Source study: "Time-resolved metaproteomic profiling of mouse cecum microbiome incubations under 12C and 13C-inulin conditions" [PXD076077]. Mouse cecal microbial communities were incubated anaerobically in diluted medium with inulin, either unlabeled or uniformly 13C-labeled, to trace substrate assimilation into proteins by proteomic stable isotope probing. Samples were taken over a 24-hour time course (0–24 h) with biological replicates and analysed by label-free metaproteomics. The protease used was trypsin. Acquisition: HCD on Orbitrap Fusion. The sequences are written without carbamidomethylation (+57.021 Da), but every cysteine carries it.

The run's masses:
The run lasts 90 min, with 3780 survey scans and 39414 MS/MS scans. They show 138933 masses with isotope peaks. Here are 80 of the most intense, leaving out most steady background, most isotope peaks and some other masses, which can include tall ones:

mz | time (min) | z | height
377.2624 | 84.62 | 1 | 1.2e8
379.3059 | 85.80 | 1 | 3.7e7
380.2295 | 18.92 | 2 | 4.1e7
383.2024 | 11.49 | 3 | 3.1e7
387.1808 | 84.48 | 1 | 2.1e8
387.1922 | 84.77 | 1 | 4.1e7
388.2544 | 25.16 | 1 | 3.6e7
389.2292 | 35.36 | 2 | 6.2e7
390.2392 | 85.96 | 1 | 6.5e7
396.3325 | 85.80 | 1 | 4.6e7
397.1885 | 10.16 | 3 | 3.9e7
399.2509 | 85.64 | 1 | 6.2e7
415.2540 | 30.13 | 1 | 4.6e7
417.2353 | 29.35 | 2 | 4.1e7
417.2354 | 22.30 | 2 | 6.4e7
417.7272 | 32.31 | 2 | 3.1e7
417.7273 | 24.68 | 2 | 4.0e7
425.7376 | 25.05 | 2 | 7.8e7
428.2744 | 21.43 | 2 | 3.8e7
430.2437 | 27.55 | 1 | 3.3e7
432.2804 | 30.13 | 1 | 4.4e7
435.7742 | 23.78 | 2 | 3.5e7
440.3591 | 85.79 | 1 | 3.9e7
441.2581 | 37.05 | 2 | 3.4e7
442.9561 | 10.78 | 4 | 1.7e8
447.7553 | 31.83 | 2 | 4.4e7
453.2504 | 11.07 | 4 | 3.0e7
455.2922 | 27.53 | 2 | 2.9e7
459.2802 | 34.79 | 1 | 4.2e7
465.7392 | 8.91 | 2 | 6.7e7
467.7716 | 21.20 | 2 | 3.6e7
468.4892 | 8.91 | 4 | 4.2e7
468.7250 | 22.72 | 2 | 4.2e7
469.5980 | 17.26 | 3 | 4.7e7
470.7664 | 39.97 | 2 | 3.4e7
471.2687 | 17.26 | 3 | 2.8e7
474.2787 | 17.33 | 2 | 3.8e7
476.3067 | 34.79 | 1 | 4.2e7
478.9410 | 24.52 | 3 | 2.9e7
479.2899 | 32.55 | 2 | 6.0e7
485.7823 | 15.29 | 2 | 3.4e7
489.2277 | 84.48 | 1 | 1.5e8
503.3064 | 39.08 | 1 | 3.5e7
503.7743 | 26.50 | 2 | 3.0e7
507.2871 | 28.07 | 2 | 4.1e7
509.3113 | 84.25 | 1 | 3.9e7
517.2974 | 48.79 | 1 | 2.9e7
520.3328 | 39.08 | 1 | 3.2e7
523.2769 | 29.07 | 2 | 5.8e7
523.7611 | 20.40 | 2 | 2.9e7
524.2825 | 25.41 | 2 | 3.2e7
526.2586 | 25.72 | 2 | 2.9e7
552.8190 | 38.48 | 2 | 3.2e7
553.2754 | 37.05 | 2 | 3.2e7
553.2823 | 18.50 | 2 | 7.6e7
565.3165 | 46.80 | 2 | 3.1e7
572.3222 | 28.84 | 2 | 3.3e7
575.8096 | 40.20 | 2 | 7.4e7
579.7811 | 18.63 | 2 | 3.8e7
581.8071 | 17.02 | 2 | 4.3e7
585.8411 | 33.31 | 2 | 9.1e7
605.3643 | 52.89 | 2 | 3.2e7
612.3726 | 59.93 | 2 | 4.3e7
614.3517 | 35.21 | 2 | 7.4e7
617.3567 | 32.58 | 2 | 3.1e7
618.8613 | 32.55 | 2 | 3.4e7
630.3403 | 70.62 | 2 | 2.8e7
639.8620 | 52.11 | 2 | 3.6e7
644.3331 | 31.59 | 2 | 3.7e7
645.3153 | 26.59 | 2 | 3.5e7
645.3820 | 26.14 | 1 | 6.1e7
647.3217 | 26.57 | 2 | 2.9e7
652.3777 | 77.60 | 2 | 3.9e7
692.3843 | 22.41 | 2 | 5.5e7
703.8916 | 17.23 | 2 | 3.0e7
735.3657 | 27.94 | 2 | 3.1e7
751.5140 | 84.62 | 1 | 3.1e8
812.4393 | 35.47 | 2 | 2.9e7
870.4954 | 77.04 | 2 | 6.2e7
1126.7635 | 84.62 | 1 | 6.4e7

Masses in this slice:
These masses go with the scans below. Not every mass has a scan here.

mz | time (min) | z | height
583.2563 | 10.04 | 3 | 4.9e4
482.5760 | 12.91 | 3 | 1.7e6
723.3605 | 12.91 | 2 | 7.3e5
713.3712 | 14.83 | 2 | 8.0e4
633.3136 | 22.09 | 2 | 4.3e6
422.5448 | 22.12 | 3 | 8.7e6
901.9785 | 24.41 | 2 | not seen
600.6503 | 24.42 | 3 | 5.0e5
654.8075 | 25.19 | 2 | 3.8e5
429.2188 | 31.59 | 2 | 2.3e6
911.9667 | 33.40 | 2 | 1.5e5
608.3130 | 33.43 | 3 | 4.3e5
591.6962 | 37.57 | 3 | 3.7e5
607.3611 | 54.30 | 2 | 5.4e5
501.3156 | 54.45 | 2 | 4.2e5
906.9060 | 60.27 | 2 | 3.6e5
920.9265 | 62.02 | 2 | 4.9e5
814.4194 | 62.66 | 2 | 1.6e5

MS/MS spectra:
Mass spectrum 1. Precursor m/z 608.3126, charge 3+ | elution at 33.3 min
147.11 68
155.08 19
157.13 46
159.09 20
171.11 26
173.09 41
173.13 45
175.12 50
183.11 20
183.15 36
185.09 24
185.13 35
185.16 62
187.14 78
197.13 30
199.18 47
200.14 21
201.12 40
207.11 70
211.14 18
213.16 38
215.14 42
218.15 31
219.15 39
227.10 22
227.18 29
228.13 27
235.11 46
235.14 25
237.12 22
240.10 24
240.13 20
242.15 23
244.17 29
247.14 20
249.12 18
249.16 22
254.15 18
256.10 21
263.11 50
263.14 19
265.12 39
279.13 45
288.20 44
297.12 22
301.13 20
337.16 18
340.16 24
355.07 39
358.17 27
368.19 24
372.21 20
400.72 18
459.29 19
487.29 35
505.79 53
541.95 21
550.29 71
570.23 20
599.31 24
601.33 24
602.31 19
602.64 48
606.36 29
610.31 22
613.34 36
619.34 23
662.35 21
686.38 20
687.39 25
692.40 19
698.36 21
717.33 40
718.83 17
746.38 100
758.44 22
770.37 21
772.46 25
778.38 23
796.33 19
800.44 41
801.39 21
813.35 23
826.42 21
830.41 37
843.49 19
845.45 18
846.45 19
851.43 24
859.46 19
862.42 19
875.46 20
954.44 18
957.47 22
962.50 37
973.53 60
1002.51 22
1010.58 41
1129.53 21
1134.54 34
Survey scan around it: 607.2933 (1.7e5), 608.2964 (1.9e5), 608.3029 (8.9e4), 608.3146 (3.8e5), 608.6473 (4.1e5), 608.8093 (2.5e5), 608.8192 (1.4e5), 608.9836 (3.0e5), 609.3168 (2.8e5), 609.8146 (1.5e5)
Possible sequences: {"QAHYSPEPLGHFGLAAK": "99%"}
Fragment annotation: y1 at 147.11, y2-H2O at 200.14, y2-NH3 at 201.12, y2 at 218.15, b3 at 337.16, y7²⁺ at 372.21, y8²⁺ at 400.72, y5 at 459.29, y10²⁺ at 505.79, y15³⁺ at 541.95, b5-NH3 at 570.23, precursor-H2O³⁺ at 602.31, precursor-NH3³⁺ at 602.64, y6 at 606.36, y13²⁺ at 662.35, b7-NH3 at 796.33, y8 at 800.44, b7 at 813.35, y10 at 1010.58

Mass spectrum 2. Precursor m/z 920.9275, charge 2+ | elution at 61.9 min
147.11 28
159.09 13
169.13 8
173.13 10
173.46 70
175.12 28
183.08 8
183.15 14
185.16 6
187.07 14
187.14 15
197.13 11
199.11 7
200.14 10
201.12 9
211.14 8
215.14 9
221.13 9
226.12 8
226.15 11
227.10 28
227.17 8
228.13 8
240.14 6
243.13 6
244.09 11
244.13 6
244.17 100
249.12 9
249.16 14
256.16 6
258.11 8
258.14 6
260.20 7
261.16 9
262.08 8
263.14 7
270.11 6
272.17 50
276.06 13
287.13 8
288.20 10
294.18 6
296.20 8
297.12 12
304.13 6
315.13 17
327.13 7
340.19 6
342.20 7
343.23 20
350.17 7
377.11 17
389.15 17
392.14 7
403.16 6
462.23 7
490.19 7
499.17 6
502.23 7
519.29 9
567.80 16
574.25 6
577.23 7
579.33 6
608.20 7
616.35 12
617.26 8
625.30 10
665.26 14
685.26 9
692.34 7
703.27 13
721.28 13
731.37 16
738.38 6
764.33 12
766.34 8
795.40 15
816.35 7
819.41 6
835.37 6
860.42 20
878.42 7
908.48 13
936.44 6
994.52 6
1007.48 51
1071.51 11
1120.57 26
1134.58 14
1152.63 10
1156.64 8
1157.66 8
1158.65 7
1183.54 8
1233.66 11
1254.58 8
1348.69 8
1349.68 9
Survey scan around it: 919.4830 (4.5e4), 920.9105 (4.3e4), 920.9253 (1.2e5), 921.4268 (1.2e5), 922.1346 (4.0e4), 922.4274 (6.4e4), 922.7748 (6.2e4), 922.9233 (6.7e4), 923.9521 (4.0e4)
Possible sequences: {"GSSTCDLIFEDCIVPK": "99%"}
Fragment annotation: y1 at 147.11, y2-H2O at 226.15, y2 at 244.17, b4-H2O at 315.13, internal DLI at 342.20, y3 at 343.23, internal TCD at 377.11, internal CDL at 389.15, internal FED at 392.14, internal TCDL at 490.19, internal CDLI at 502.23, b6 at 608.20, y5 at 616.35, b7-H2O at 703.27, b7 at 721.28, y6 at 731.37, b8-H2O at 816.35, y7 at 860.42, y8 at 1007.48, y9 at 1120.57, y10 at 1233.66, y11 at 1348.69, y11 M+1 at 1349.68

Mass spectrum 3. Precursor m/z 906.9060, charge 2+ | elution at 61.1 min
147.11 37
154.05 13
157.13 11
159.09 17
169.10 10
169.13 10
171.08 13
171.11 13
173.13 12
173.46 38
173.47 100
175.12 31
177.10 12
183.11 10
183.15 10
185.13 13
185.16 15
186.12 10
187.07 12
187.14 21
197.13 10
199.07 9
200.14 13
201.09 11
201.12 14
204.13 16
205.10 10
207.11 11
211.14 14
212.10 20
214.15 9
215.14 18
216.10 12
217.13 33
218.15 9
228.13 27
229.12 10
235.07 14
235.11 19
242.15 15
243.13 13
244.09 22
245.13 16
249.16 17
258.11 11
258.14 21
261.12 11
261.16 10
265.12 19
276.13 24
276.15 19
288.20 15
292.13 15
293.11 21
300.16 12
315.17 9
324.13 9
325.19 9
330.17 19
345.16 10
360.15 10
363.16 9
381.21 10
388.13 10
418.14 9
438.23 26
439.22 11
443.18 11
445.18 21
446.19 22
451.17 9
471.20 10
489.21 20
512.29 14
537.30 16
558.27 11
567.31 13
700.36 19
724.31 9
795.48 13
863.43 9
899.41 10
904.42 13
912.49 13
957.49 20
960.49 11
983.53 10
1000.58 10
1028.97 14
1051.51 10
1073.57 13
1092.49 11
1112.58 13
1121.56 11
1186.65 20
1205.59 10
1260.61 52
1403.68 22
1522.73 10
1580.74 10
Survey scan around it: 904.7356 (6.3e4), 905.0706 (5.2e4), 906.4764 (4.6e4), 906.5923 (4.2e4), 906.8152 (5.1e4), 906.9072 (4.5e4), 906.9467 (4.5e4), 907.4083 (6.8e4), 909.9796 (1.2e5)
Possible sequences: {"SM[Oxidation]GGGFPNWYYVGYAK": "90%"}
Fragment annotation: y1 at 147.11, Imm-W at 159.09, b2-CH4SO at 171.08, y2-H2O at 200.14, y2-NH3 at 201.12, y2 at 218.15, b2 at 235.07, y3 at 381.21, b5-H2O at 388.13, y4 at 438.23, b6-CH4SO at 489.21, y5 at 537.30, y6 at 700.36, y7 at 863.43, y10 at 1260.61

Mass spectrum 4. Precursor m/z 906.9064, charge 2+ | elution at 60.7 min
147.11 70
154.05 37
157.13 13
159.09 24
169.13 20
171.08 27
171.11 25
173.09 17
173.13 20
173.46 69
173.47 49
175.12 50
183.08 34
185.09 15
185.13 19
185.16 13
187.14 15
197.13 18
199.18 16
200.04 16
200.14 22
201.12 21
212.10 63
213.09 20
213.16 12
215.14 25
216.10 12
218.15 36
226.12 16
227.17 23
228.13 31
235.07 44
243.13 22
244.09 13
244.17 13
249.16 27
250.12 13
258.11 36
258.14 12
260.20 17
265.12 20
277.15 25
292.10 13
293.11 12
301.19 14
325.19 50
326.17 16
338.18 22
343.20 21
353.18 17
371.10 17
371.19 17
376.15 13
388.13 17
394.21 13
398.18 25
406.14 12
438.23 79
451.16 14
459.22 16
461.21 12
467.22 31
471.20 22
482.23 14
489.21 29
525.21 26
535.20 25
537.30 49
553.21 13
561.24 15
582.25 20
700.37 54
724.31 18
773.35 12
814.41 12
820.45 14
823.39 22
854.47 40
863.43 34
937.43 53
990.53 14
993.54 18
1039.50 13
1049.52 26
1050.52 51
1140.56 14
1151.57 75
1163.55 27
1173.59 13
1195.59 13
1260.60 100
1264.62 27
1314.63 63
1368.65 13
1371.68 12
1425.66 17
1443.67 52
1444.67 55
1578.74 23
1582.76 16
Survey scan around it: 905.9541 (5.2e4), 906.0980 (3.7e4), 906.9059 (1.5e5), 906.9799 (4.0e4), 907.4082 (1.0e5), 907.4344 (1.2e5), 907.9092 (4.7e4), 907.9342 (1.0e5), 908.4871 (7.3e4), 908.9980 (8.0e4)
The same precursor as scan 3 and at about the same time. Recurring here: scan 3's b2, y1, y2, y4, y5, y6, y7 and y10.
Possible sequences: {"SM[Oxidation]GGGFPNWYYVGYAK": "99%"}
Fragment annotation: y1 at 147.11, Imm-W at 159.09, b2-CH4SO at 171.08, y2-H2O at 200.14, y2-NH3 at 201.12, y2 at 218.15, b2 at 235.07, b3 at 292.10, b5-H2O at 388.13, internal PNW at 398.18, b5 at 406.14, y4 at 438.23, b6-CH4SO at 489.21, a6 at 525.21, b6-H2O at 535.20, y5 at 537.30, b6 at 553.21, internal PNWY at 561.24, y6 at 700.37, internal PNWYY at 724.31, y7 at 863.43, y8 at 1049.52, y9 at 1163.55, y10 at 1260.60, y14 at 1578.74

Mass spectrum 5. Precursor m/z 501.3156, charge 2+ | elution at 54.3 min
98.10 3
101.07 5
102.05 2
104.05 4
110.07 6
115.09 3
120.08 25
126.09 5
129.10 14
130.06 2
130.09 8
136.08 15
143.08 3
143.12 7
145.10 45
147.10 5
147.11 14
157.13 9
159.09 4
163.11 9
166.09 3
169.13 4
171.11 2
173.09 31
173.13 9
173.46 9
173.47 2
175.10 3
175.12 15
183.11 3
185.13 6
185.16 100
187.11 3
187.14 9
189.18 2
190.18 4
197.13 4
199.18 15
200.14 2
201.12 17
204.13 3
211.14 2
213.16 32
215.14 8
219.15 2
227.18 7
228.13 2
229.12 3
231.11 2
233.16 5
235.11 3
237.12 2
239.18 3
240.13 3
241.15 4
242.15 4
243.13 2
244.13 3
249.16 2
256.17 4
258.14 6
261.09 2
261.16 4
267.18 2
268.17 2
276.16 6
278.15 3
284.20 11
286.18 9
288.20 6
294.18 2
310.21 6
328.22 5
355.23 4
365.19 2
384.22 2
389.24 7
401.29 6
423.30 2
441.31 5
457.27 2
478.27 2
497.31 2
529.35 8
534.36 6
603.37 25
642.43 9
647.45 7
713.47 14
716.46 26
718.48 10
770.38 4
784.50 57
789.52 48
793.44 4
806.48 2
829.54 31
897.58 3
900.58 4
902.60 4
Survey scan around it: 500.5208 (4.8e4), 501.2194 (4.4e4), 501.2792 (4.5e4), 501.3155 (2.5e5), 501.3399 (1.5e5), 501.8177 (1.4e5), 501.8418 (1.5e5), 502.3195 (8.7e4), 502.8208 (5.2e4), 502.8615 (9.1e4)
Possible sequences: {"TALITLLEK": "50%", "TAILTLIEK": "50%"}
Leucine and isoleucine cannot be told apart here.
Fragment annotation, assuming the first: Imm-E at 102.05, y1-H2O at 129.10, y1-NH3 at 130.09, a2 at 145.10, y1 at 147.11, b2 at 173.09, y2-H2O at 258.14, b3-H2O at 268.17, y2 at 276.16, b3 at 286.18, internal LIT-H2O at 310.21, internal LIT at 328.22, y3 at 389.24, internal LITL at 441.31, y5 at 603.37, y6 at 716.46, y7 at 829.54, y8 at 900.58

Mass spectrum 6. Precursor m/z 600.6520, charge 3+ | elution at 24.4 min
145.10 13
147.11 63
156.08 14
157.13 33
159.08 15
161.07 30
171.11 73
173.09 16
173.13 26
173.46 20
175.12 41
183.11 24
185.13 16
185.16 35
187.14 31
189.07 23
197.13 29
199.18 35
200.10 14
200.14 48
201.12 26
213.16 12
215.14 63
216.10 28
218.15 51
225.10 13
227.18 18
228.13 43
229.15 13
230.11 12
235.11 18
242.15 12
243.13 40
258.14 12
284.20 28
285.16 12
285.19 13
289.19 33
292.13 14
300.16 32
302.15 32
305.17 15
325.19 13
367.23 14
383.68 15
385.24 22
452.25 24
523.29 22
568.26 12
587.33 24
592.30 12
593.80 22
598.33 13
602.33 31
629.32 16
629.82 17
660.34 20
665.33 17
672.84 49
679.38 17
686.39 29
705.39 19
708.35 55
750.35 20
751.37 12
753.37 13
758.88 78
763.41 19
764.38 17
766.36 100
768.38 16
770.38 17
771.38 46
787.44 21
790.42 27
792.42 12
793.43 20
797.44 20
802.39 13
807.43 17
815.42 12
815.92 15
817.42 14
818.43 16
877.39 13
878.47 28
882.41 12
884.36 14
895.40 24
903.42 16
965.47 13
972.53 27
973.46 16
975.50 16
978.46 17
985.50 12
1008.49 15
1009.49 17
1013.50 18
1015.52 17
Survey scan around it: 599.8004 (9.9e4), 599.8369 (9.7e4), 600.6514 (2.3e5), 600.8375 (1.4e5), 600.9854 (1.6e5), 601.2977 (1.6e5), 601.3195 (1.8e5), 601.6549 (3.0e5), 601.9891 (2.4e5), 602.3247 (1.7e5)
Possible sequences: {"GLITASAGNHAQGVAYAAK": "99%"}
Fragment annotation: y3²⁺ at 145.10, y1 at 147.11, b2 at 171.11, y2-H2O at 200.14, y2-NH3 at 201.12, internal SAG at 216.10, y2 at 218.15, internal GVA at 228.13, internal ASA at 230.11, b3 at 284.20, internal QGV at 285.16, y3 at 289.19, b4-H2O at 367.23, b4 at 385.24, y4 at 452.25, y5 at 523.29, y12²⁺ at 593.80, y13²⁺ at 629.32, y13²⁺ M+1 at 629.82, y14²⁺ at 672.84, y7 at 679.38, y15²⁺ at 708.35, y16²⁺ at 758.88, b9-NH3 at 768.38, y8 at 807.43, y17²⁺ at 815.42, y17²⁺ M+1 at 815.92, y9 at 878.47, b11-H2O at 975.50, y10 at 1015.52

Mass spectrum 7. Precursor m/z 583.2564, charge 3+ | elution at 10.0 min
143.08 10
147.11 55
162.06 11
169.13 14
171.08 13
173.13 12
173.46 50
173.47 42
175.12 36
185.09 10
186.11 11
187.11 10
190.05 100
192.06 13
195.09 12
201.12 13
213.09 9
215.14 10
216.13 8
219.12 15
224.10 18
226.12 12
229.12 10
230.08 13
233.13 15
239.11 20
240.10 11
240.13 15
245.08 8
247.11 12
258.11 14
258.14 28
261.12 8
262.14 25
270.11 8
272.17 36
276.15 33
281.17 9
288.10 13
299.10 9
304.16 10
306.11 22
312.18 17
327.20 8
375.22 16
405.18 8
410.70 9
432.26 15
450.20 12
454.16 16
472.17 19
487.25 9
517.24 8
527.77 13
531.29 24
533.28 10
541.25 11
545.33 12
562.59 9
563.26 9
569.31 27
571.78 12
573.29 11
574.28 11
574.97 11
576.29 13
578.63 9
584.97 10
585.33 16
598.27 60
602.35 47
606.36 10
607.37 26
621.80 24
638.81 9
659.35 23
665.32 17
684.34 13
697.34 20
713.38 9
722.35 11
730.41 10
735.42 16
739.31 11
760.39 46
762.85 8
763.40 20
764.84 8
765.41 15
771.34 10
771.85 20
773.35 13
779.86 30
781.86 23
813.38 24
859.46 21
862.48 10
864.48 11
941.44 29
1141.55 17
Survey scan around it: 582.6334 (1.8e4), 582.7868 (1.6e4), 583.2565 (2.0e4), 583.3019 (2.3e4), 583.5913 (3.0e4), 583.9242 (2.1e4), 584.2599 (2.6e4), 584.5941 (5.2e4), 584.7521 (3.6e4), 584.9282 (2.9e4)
Possible sequences: {"[Acetyl]-M[Oxidation]DNSTSLQEDHKER": "99%"}
Fragment annotation: a1 at 162.06, y1 at 175.12, b1 at 190.05, y4-H2O²⁺ at 276.15, y2 at 304.16, y3 at 432.26, y8²⁺ at 527.77, y4 at 569.31, y10²⁺ at 621.80, y11²⁺ at 665.32, y5 at 684.34, y12²⁺ at 722.35, y13-NH3²⁺ at 771.34, y13²⁺ at 779.86, y6 at 813.38, y7 at 941.44, y9 at 1141.55

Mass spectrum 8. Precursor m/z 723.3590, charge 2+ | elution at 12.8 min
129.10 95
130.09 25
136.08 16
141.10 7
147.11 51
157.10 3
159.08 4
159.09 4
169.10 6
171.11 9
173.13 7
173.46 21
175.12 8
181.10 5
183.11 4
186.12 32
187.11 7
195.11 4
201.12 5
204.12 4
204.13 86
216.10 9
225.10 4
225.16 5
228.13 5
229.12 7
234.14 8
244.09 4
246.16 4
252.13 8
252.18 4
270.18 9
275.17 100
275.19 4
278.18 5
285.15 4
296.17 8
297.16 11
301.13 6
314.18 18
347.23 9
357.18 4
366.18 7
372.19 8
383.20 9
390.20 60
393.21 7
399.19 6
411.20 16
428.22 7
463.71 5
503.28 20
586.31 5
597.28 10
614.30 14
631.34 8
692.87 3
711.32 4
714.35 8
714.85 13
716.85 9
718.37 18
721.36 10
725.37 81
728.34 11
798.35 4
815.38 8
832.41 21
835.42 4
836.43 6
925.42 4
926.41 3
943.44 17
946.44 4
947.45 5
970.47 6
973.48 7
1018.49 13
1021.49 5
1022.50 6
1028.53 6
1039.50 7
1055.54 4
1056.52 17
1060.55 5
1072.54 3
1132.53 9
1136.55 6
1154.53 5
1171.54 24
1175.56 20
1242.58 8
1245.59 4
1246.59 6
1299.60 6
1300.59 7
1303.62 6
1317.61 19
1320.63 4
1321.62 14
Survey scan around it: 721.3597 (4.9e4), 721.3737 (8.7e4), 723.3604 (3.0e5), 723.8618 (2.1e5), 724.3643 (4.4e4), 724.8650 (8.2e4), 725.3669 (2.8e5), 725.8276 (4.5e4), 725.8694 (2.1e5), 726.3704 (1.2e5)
Possible sequences: {"KGQNWNSQIDAGK": "99%"}
Fragment annotation: y1-H2O at 129.10, y1-NH3 at 130.09, y1 at 147.11, Imm-W at 159.09, b2-NH3 at 169.10, b2 at 186.12, y2-NH3 at 187.11, internal ID-CO at 201.12, y2 at 204.13, internal SQ at 216.10, internal ID at 229.12, internal DAG at 244.09, y3 at 275.17, b3-H2O at 296.17, b3-NH3 at 297.16, internal NW at 301.13, b3 at 314.18, internal QID at 357.18, y4-H2O at 372.19, y4 at 390.20, b7-H2O²⁺ at 399.19, b4-NH3 at 411.20, b4 at 428.22, b8-NH3²⁺ at 463.71, y5 at 503.28, a5 at 586.31, b5-NH3 at 597.28, b5 at 614.30, y6 at 631.34, b6-NH3 at 711.32, precursor-H2O²⁺ at 714.35, precursor-NH3²⁺ at 714.85, y7 at 718.37, b6 at 728.34, b7-NH3 at 798.35, b7 at 815.38, y8 at 832.41, b8-H2O at 925.42, b8-NH3 at 926.41, b8 at 943.44, y9 at 1018.49, a9 at 1028.53, b9-NH3 at 1039.50, b9 at 1056.52, y10 at 1132.53, b10-NH3 at 1154.53, b10 at 1171.54, b11 at 1242.58, b12 at 1299.60, y12-NH3 at 1300.59, y12 at 1317.61

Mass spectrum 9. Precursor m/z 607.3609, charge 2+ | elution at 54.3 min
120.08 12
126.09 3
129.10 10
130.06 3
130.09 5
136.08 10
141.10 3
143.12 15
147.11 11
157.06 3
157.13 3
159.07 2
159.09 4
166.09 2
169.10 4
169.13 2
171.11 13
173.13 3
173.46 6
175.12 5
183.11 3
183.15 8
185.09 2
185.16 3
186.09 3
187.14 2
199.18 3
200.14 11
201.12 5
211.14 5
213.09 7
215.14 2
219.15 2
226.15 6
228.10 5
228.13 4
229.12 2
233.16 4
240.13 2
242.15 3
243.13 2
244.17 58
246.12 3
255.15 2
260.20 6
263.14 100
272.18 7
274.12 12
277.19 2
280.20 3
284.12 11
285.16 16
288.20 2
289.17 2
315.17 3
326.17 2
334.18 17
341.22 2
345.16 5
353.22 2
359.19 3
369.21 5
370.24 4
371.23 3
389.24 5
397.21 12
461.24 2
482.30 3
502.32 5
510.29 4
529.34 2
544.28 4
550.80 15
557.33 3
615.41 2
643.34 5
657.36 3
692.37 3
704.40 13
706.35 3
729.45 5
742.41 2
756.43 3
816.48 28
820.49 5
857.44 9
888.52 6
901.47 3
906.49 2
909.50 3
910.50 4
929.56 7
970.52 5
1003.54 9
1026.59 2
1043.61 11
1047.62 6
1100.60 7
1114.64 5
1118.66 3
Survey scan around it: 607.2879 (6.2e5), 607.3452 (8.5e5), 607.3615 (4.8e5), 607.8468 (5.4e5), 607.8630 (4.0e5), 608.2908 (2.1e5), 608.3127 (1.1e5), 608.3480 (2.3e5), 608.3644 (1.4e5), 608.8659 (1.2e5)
Possible sequences: {"VANISNIIELK": "99%"}
Fragment annotation: y1-H2O at 129.10, y1-NH3 at 130.09, a2 at 143.12, y1 at 147.11, b2 at 171.11, y2 at 260.20, b3 at 285.16, internal NIS at 315.17, internal NII at 341.22, y3-H2O at 371.23, y3 at 389.24, y4 at 502.32, y5 at 615.41, y6 at 729.45, y7 at 816.48, y8 at 929.56, y9-NH3 at 1026.59, y9 at 1043.61, y10 at 1114.64
Probably co-isolated: LPDAIFVVDPK, charge 2, m/z 607.35; its peaks: b2 at 211.14, y2 at 244.17, b3 at 326.17, y3 at 359.19, b4 at 397.21, b5 at 510.29, y5 at 557.33, b6 at 657.36, y6 at 704.40, b7 at 756.43, y8 at 888.52, b9 at 970.52, y9 at 1003.54, y10 at 1100.60

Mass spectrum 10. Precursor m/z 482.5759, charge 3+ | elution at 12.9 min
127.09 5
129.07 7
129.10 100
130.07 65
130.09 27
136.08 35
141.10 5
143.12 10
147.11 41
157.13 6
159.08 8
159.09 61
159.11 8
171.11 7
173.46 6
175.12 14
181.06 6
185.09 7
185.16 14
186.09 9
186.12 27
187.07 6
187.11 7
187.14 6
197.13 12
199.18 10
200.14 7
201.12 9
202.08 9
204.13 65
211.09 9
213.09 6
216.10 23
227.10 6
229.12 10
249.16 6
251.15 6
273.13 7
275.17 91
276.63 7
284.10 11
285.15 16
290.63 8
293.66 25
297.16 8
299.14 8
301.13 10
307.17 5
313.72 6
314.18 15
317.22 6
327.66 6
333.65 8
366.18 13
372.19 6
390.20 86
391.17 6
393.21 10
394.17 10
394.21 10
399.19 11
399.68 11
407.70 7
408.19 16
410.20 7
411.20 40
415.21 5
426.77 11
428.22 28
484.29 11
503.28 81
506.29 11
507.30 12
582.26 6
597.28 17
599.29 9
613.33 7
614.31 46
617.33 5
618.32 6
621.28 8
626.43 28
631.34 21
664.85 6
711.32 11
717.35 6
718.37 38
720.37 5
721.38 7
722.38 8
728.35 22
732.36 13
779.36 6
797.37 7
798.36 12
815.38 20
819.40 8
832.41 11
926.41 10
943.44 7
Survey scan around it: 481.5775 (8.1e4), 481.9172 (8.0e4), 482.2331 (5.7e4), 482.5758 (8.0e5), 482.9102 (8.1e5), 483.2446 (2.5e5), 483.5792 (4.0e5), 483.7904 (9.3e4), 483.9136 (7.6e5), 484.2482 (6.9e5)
Same neutral mass as scan 8, in a different charge state and at about the same time. Shared peaks include that scan's y1, y2, y3, y4, y5, y6, y7 and y8.
Possible sequences: {"KGQNWNSQIDAGK": "99%"}
Fragment annotation: internal AG at 129.07, y1-H2O at 129.10, y1-NH3 at 130.09, y1 at 147.11, internal DA-CO at 159.08, Imm-W at 159.09, internal GQ at 186.09, b2 at 186.12, internal DA at 187.07, y2-NH3 at 187.11, internal ID-CO at 201.12, internal NS at 202.08, y2 at 204.13, internal SQ at 216.10, internal ID at 229.12, internal NW-CO at 273.13, y3 at 275.17, b3-NH3 at 297.16, b5-NH3²⁺ at 299.14, internal NW at 301.13, y6-H2O²⁺ at 307.17, b3 at 314.18, y4-H2O at 372.19, y4 at 390.20, b7-H2O²⁺ at 399.19, b7-NH3²⁺ at 399.68, y8-H2O²⁺ at 407.70, b7²⁺ at 408.19, b4-NH3 at 411.20, b4 at 428.22, y5 at 503.28, b5-NH3 at 597.28, y6-H2O at 613.33, b5 at 614.31, y6 at 631.34, b6-NH3 at 711.32, y7 at 718.37, b6 at 728.35, b7-H2O at 797.37, b7-NH3 at 798.36, b7 at 815.38, y8 at 832.41, b8-NH3 at 926.41, b8 at 943.44

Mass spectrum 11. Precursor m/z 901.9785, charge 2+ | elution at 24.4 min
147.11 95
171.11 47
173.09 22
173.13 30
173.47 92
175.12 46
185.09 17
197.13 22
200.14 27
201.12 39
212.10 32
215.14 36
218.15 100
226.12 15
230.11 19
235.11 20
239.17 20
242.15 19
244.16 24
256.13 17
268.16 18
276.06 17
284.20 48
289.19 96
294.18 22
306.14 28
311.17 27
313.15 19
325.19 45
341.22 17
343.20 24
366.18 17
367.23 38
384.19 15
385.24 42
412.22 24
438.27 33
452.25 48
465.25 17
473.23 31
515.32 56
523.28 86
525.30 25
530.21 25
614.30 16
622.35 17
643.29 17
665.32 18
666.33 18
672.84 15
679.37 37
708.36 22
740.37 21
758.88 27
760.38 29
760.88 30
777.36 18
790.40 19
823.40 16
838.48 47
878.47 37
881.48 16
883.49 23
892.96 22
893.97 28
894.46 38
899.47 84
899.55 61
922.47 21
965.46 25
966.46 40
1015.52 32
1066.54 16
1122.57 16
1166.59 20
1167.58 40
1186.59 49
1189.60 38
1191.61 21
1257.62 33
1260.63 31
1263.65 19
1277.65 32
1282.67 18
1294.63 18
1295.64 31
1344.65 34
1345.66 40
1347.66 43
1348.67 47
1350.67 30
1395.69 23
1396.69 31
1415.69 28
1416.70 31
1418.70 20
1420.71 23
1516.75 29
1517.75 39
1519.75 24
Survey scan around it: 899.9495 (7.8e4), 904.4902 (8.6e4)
Possible sequences: {"GLITASAGNHAQGVAYAAK picked at isotope +3": "99%"}
Fragment annotation: y1 at 147.11, b2 at 171.11, y2-H2O at 200.14, y2-NH3 at 201.12, internal ASA-H2O at 212.10, y2 at 218.15, internal ASA at 230.11, b3 at 284.20, y3 at 289.19, internal AYA at 306.14, b4-H2O at 367.23, b4 at 385.24, b5-H2O at 438.27, y4 at 452.25, y5 at 523.28, b6-H2O at 525.30, y6 at 622.35, b15-NH3²⁺ at 666.33, y14²⁺ at 672.84, y7 at 679.37, y15²⁺ at 708.36, y16²⁺ at 758.88, y8-NH3 at 790.40, y9 at 878.47, b10 at 922.47, y10 at 1015.52, y12 at 1186.59, y13 at 1257.62, b14-NH3 at 1260.63, b14 at 1277.65, y14 at 1344.65, y14 M+1 at 1345.66, b15 at 1348.67, y15 at 1415.69, y15 M+1 at 1416.70, y16 at 1516.75, y16 M+1 at 1517.75

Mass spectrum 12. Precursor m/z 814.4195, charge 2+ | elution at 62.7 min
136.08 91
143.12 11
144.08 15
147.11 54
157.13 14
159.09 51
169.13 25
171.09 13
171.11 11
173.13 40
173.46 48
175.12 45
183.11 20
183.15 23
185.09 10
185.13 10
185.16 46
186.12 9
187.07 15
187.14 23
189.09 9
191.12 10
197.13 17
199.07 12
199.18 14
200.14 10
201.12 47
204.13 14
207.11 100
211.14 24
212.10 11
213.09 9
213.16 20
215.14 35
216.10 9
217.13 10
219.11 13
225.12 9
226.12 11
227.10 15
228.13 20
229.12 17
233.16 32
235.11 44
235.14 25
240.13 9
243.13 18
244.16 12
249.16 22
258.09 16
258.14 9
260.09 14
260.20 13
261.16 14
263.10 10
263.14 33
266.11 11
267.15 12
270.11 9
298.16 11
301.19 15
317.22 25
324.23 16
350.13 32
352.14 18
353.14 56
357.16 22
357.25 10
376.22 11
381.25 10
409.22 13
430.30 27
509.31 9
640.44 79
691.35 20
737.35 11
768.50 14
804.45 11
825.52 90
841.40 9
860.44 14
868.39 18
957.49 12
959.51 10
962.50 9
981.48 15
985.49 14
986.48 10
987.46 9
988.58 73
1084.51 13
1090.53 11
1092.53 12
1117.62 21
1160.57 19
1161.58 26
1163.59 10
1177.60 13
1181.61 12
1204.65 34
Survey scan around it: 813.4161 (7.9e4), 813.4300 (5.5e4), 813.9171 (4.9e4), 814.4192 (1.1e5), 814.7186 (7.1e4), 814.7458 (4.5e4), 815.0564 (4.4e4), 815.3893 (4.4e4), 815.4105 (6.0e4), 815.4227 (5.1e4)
Possible sequences: {"GFDTSEYGGAPLLGLK picked at isotope +3": "99%"}
Fragment annotation: Imm-Y at 136.08, y1 at 147.11, internal GAP at 226.12, y2 at 260.20, y3 at 317.22, internal PLL at 324.23, internal EYG at 350.13, internal PLLG at 381.25, y4 at 430.30, y6 at 640.44, y8 at 768.50, y9 at 825.52, y10 at 988.58, y11 at 1117.62, y12 at 1204.65

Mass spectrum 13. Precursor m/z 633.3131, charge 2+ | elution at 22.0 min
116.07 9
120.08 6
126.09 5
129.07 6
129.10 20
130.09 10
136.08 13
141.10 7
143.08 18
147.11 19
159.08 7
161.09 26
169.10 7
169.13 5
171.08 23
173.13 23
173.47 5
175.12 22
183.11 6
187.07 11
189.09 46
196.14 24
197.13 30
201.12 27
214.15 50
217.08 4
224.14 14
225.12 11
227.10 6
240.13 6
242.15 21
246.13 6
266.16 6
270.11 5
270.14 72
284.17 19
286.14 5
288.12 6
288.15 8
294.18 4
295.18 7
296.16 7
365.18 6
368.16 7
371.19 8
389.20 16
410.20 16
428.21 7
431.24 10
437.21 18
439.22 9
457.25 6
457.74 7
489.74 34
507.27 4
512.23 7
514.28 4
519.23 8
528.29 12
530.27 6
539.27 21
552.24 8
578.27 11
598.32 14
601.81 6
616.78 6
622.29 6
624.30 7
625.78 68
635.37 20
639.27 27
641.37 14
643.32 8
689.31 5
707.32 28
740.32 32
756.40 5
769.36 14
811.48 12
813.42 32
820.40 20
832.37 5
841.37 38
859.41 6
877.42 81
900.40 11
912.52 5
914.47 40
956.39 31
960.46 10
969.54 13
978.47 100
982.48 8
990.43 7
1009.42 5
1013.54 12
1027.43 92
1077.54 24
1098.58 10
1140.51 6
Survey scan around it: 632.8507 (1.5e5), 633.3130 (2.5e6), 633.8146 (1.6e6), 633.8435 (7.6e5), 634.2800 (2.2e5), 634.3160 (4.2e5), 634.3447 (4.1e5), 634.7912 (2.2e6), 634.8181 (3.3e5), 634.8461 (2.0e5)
Possible sequences: {"STVTGLEM[Oxidation]FHK": "99%"}
Fragment annotation: Imm-F at 120.08, y1-H2O at 129.10, y1-NH3 at 130.09, y1 at 147.11, a2 at 161.09, b2-H2O at 171.08, b2 at 189.09, y2-H2O at 266.16, b3-H2O at 270.14, y2 at 284.17, b3 at 288.15, b4-H2O at 371.19, b4 at 389.20, b5-H2O at 428.21, y3 at 431.24, y7²⁺ at 439.22, y8-CH4SO²⁺ at 457.74, y8²⁺ at 489.74, y9-CH4SO²⁺ at 507.27, y4-CH4SO at 514.28, y9-H2O²⁺ at 530.27, y9²⁺ at 539.27, y4 at 578.27, precursor-H2O²⁺ at 624.30, y5-CH4SO at 643.32, y5-H2O at 689.31, y5 at 707.32, y6-CH4SO at 756.40, y7-CH4SO at 813.42, y6 at 820.40, y7-H2O at 859.41, y7 at 877.42, y8-CH4SO at 914.47, y8-H2O at 960.46, y8 at 978.47, y9-CH4SO at 1013.54, y9 at 1077.54
Probably co-isolated: APEGTGIIAGGPAR, charge 2, m/z 633.84; its peaks: b2 at 169.10, y1 at 175.12, y5 at 457.25, y6 at 528.29, y7 at 641.37, y9 at 811.48, y10 at 912.52, y11 at 969.54, y12 at 1098.58

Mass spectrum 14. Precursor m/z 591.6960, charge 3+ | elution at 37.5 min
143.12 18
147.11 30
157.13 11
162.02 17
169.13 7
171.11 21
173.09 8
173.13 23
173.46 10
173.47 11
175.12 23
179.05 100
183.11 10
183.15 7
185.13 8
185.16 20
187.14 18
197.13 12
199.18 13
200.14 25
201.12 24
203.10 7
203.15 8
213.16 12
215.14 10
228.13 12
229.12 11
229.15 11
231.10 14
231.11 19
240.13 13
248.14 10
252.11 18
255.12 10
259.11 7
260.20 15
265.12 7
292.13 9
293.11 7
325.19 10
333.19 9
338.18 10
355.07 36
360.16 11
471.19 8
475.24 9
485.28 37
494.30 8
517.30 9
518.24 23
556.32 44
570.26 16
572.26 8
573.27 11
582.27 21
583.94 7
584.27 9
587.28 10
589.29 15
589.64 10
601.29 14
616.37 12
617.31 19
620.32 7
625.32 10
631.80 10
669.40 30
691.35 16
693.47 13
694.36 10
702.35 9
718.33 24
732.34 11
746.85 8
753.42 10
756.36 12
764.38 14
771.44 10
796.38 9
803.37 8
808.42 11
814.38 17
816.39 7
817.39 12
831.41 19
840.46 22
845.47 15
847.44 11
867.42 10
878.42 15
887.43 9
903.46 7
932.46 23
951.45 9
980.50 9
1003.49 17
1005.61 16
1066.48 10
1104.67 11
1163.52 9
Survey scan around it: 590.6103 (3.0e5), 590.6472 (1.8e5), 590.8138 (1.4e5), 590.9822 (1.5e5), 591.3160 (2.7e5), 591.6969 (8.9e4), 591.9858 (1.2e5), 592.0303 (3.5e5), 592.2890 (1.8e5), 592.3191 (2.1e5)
Possible sequences: {"VILKPAAPGTGVIAGGPVR": "45%", "VLLKPAAPGTGVIAGGPVR": "45%"}
Leucine and isoleucine cannot be told apart here.
Fragment annotation, assuming the first: y1 at 175.12, a2 at 185.16, b2 at 213.16, y5 at 485.28, b11-H2O²⁺ at 494.30, y6 at 556.32, y7 at 669.40, b7 at 693.47, b11 at 1005.61, b12 at 1104.67

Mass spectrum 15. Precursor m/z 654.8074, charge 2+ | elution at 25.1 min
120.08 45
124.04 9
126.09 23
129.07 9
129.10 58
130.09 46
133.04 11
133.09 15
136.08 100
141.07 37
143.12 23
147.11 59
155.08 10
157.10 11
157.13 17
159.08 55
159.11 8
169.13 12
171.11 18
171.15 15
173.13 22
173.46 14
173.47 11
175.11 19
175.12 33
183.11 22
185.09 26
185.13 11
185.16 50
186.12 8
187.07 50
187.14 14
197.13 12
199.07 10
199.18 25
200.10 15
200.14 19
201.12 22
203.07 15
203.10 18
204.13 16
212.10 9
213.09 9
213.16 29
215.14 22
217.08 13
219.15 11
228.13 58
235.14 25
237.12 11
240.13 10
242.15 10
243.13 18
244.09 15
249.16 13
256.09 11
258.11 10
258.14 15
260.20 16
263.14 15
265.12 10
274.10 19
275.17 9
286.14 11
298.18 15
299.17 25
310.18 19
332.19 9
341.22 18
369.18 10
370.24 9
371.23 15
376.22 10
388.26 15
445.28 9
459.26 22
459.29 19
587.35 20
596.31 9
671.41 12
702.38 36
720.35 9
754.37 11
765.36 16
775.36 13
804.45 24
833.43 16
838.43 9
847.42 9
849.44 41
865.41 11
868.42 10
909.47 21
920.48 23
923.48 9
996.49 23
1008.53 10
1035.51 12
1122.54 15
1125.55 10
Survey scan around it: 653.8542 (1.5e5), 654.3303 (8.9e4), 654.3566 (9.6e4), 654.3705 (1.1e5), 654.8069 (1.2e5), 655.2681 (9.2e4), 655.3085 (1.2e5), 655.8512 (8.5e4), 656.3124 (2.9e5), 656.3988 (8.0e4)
Possible sequences: {"GESDAFDQAQIK": "99%"}
Fragment annotation: Imm-F at 120.08, y1-H2O at 129.10, y1-NH3 at 130.09, y1 at 147.11, a2 at 159.08, b2 at 187.07, b3-H2O at 256.09, y2 at 260.20, b3 at 274.10, y3-H2O at 370.24, y3-NH3 at 371.23, y3 at 388.26, y4 at 459.29, y5 at 587.35, y6 at 702.38, y7 at 849.44, y8 at 920.48, y9 at 1035.51, y10 at 1122.54

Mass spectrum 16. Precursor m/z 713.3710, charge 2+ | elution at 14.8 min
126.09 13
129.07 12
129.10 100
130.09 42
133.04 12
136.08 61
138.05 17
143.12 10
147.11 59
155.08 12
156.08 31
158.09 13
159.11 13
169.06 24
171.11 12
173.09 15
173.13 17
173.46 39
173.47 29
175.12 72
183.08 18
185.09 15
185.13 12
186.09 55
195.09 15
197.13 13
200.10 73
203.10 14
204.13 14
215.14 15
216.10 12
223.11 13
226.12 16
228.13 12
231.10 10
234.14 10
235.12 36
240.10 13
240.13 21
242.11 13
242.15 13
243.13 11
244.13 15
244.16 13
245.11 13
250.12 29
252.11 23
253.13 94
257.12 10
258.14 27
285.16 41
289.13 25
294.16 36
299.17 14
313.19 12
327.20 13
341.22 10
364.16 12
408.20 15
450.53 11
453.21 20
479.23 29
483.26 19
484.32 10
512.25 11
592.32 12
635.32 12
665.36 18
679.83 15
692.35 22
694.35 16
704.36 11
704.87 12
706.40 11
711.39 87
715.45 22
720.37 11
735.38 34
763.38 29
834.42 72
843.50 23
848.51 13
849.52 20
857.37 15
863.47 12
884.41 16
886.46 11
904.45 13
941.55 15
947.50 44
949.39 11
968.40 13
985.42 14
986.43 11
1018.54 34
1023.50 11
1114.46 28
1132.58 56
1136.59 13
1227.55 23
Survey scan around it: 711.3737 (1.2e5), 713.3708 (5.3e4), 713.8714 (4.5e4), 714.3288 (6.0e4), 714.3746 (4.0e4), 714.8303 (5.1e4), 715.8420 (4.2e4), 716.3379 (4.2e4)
Possible sequences: {"VGHNAIAAGFQGQR": "99%"}
Fragment annotation: a2 at 129.10, y1-NH3 at 158.09, y1 at 175.12, internal AAG at 200.10, b3 at 294.16, internal NAI at 299.17, internal IAAG at 313.19, internal AIAA at 327.20, b4 at 408.20, b5 at 479.23, b6 at 592.32, y5 at 635.32, y6 at 692.35, precursor-H2O²⁺ at 704.36, y7 at 763.38, y8 at 834.42, y9 at 947.50, y10 at 1018.54, y11 at 1132.58

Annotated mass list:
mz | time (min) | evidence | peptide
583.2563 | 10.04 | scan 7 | [Acetyl]-M[Oxidation]DNSTSLQEDHKER
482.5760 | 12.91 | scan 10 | KGQNWNSQIDAGK
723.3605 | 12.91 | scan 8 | KGQNWNSQIDAGK
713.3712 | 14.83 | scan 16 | VGHNAIAAGFQGQR
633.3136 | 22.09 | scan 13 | STVTGLEM[Oxidation]FHK
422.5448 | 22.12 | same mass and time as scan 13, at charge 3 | STVTGLEM[Oxidation]FHK
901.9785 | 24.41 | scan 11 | GLITASAGNHAQGVAYAAK picked at isotope +3
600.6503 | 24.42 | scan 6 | GLITASAGNHAQGVAYAAK
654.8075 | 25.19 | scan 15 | GESDAFDQAQIK
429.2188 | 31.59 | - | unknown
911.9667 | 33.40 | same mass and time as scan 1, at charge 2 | QAHYSPEPLGHFGLAAK
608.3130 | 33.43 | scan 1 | QAHYSPEPLGHFGLAAK
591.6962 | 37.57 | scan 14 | VILKPAAPGTGVIAGGPVR (I or L uncertain)
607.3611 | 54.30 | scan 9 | VANISNIIELK
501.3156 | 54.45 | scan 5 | TALITLLEK (I or L uncertain)
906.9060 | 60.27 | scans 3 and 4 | SM[Oxidation]GGGFPNWYYVGYAK
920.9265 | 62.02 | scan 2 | GSSTCDLIFEDCIVPK
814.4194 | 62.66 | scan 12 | GFDTSEYGGAPLLGLK picked at isotope +3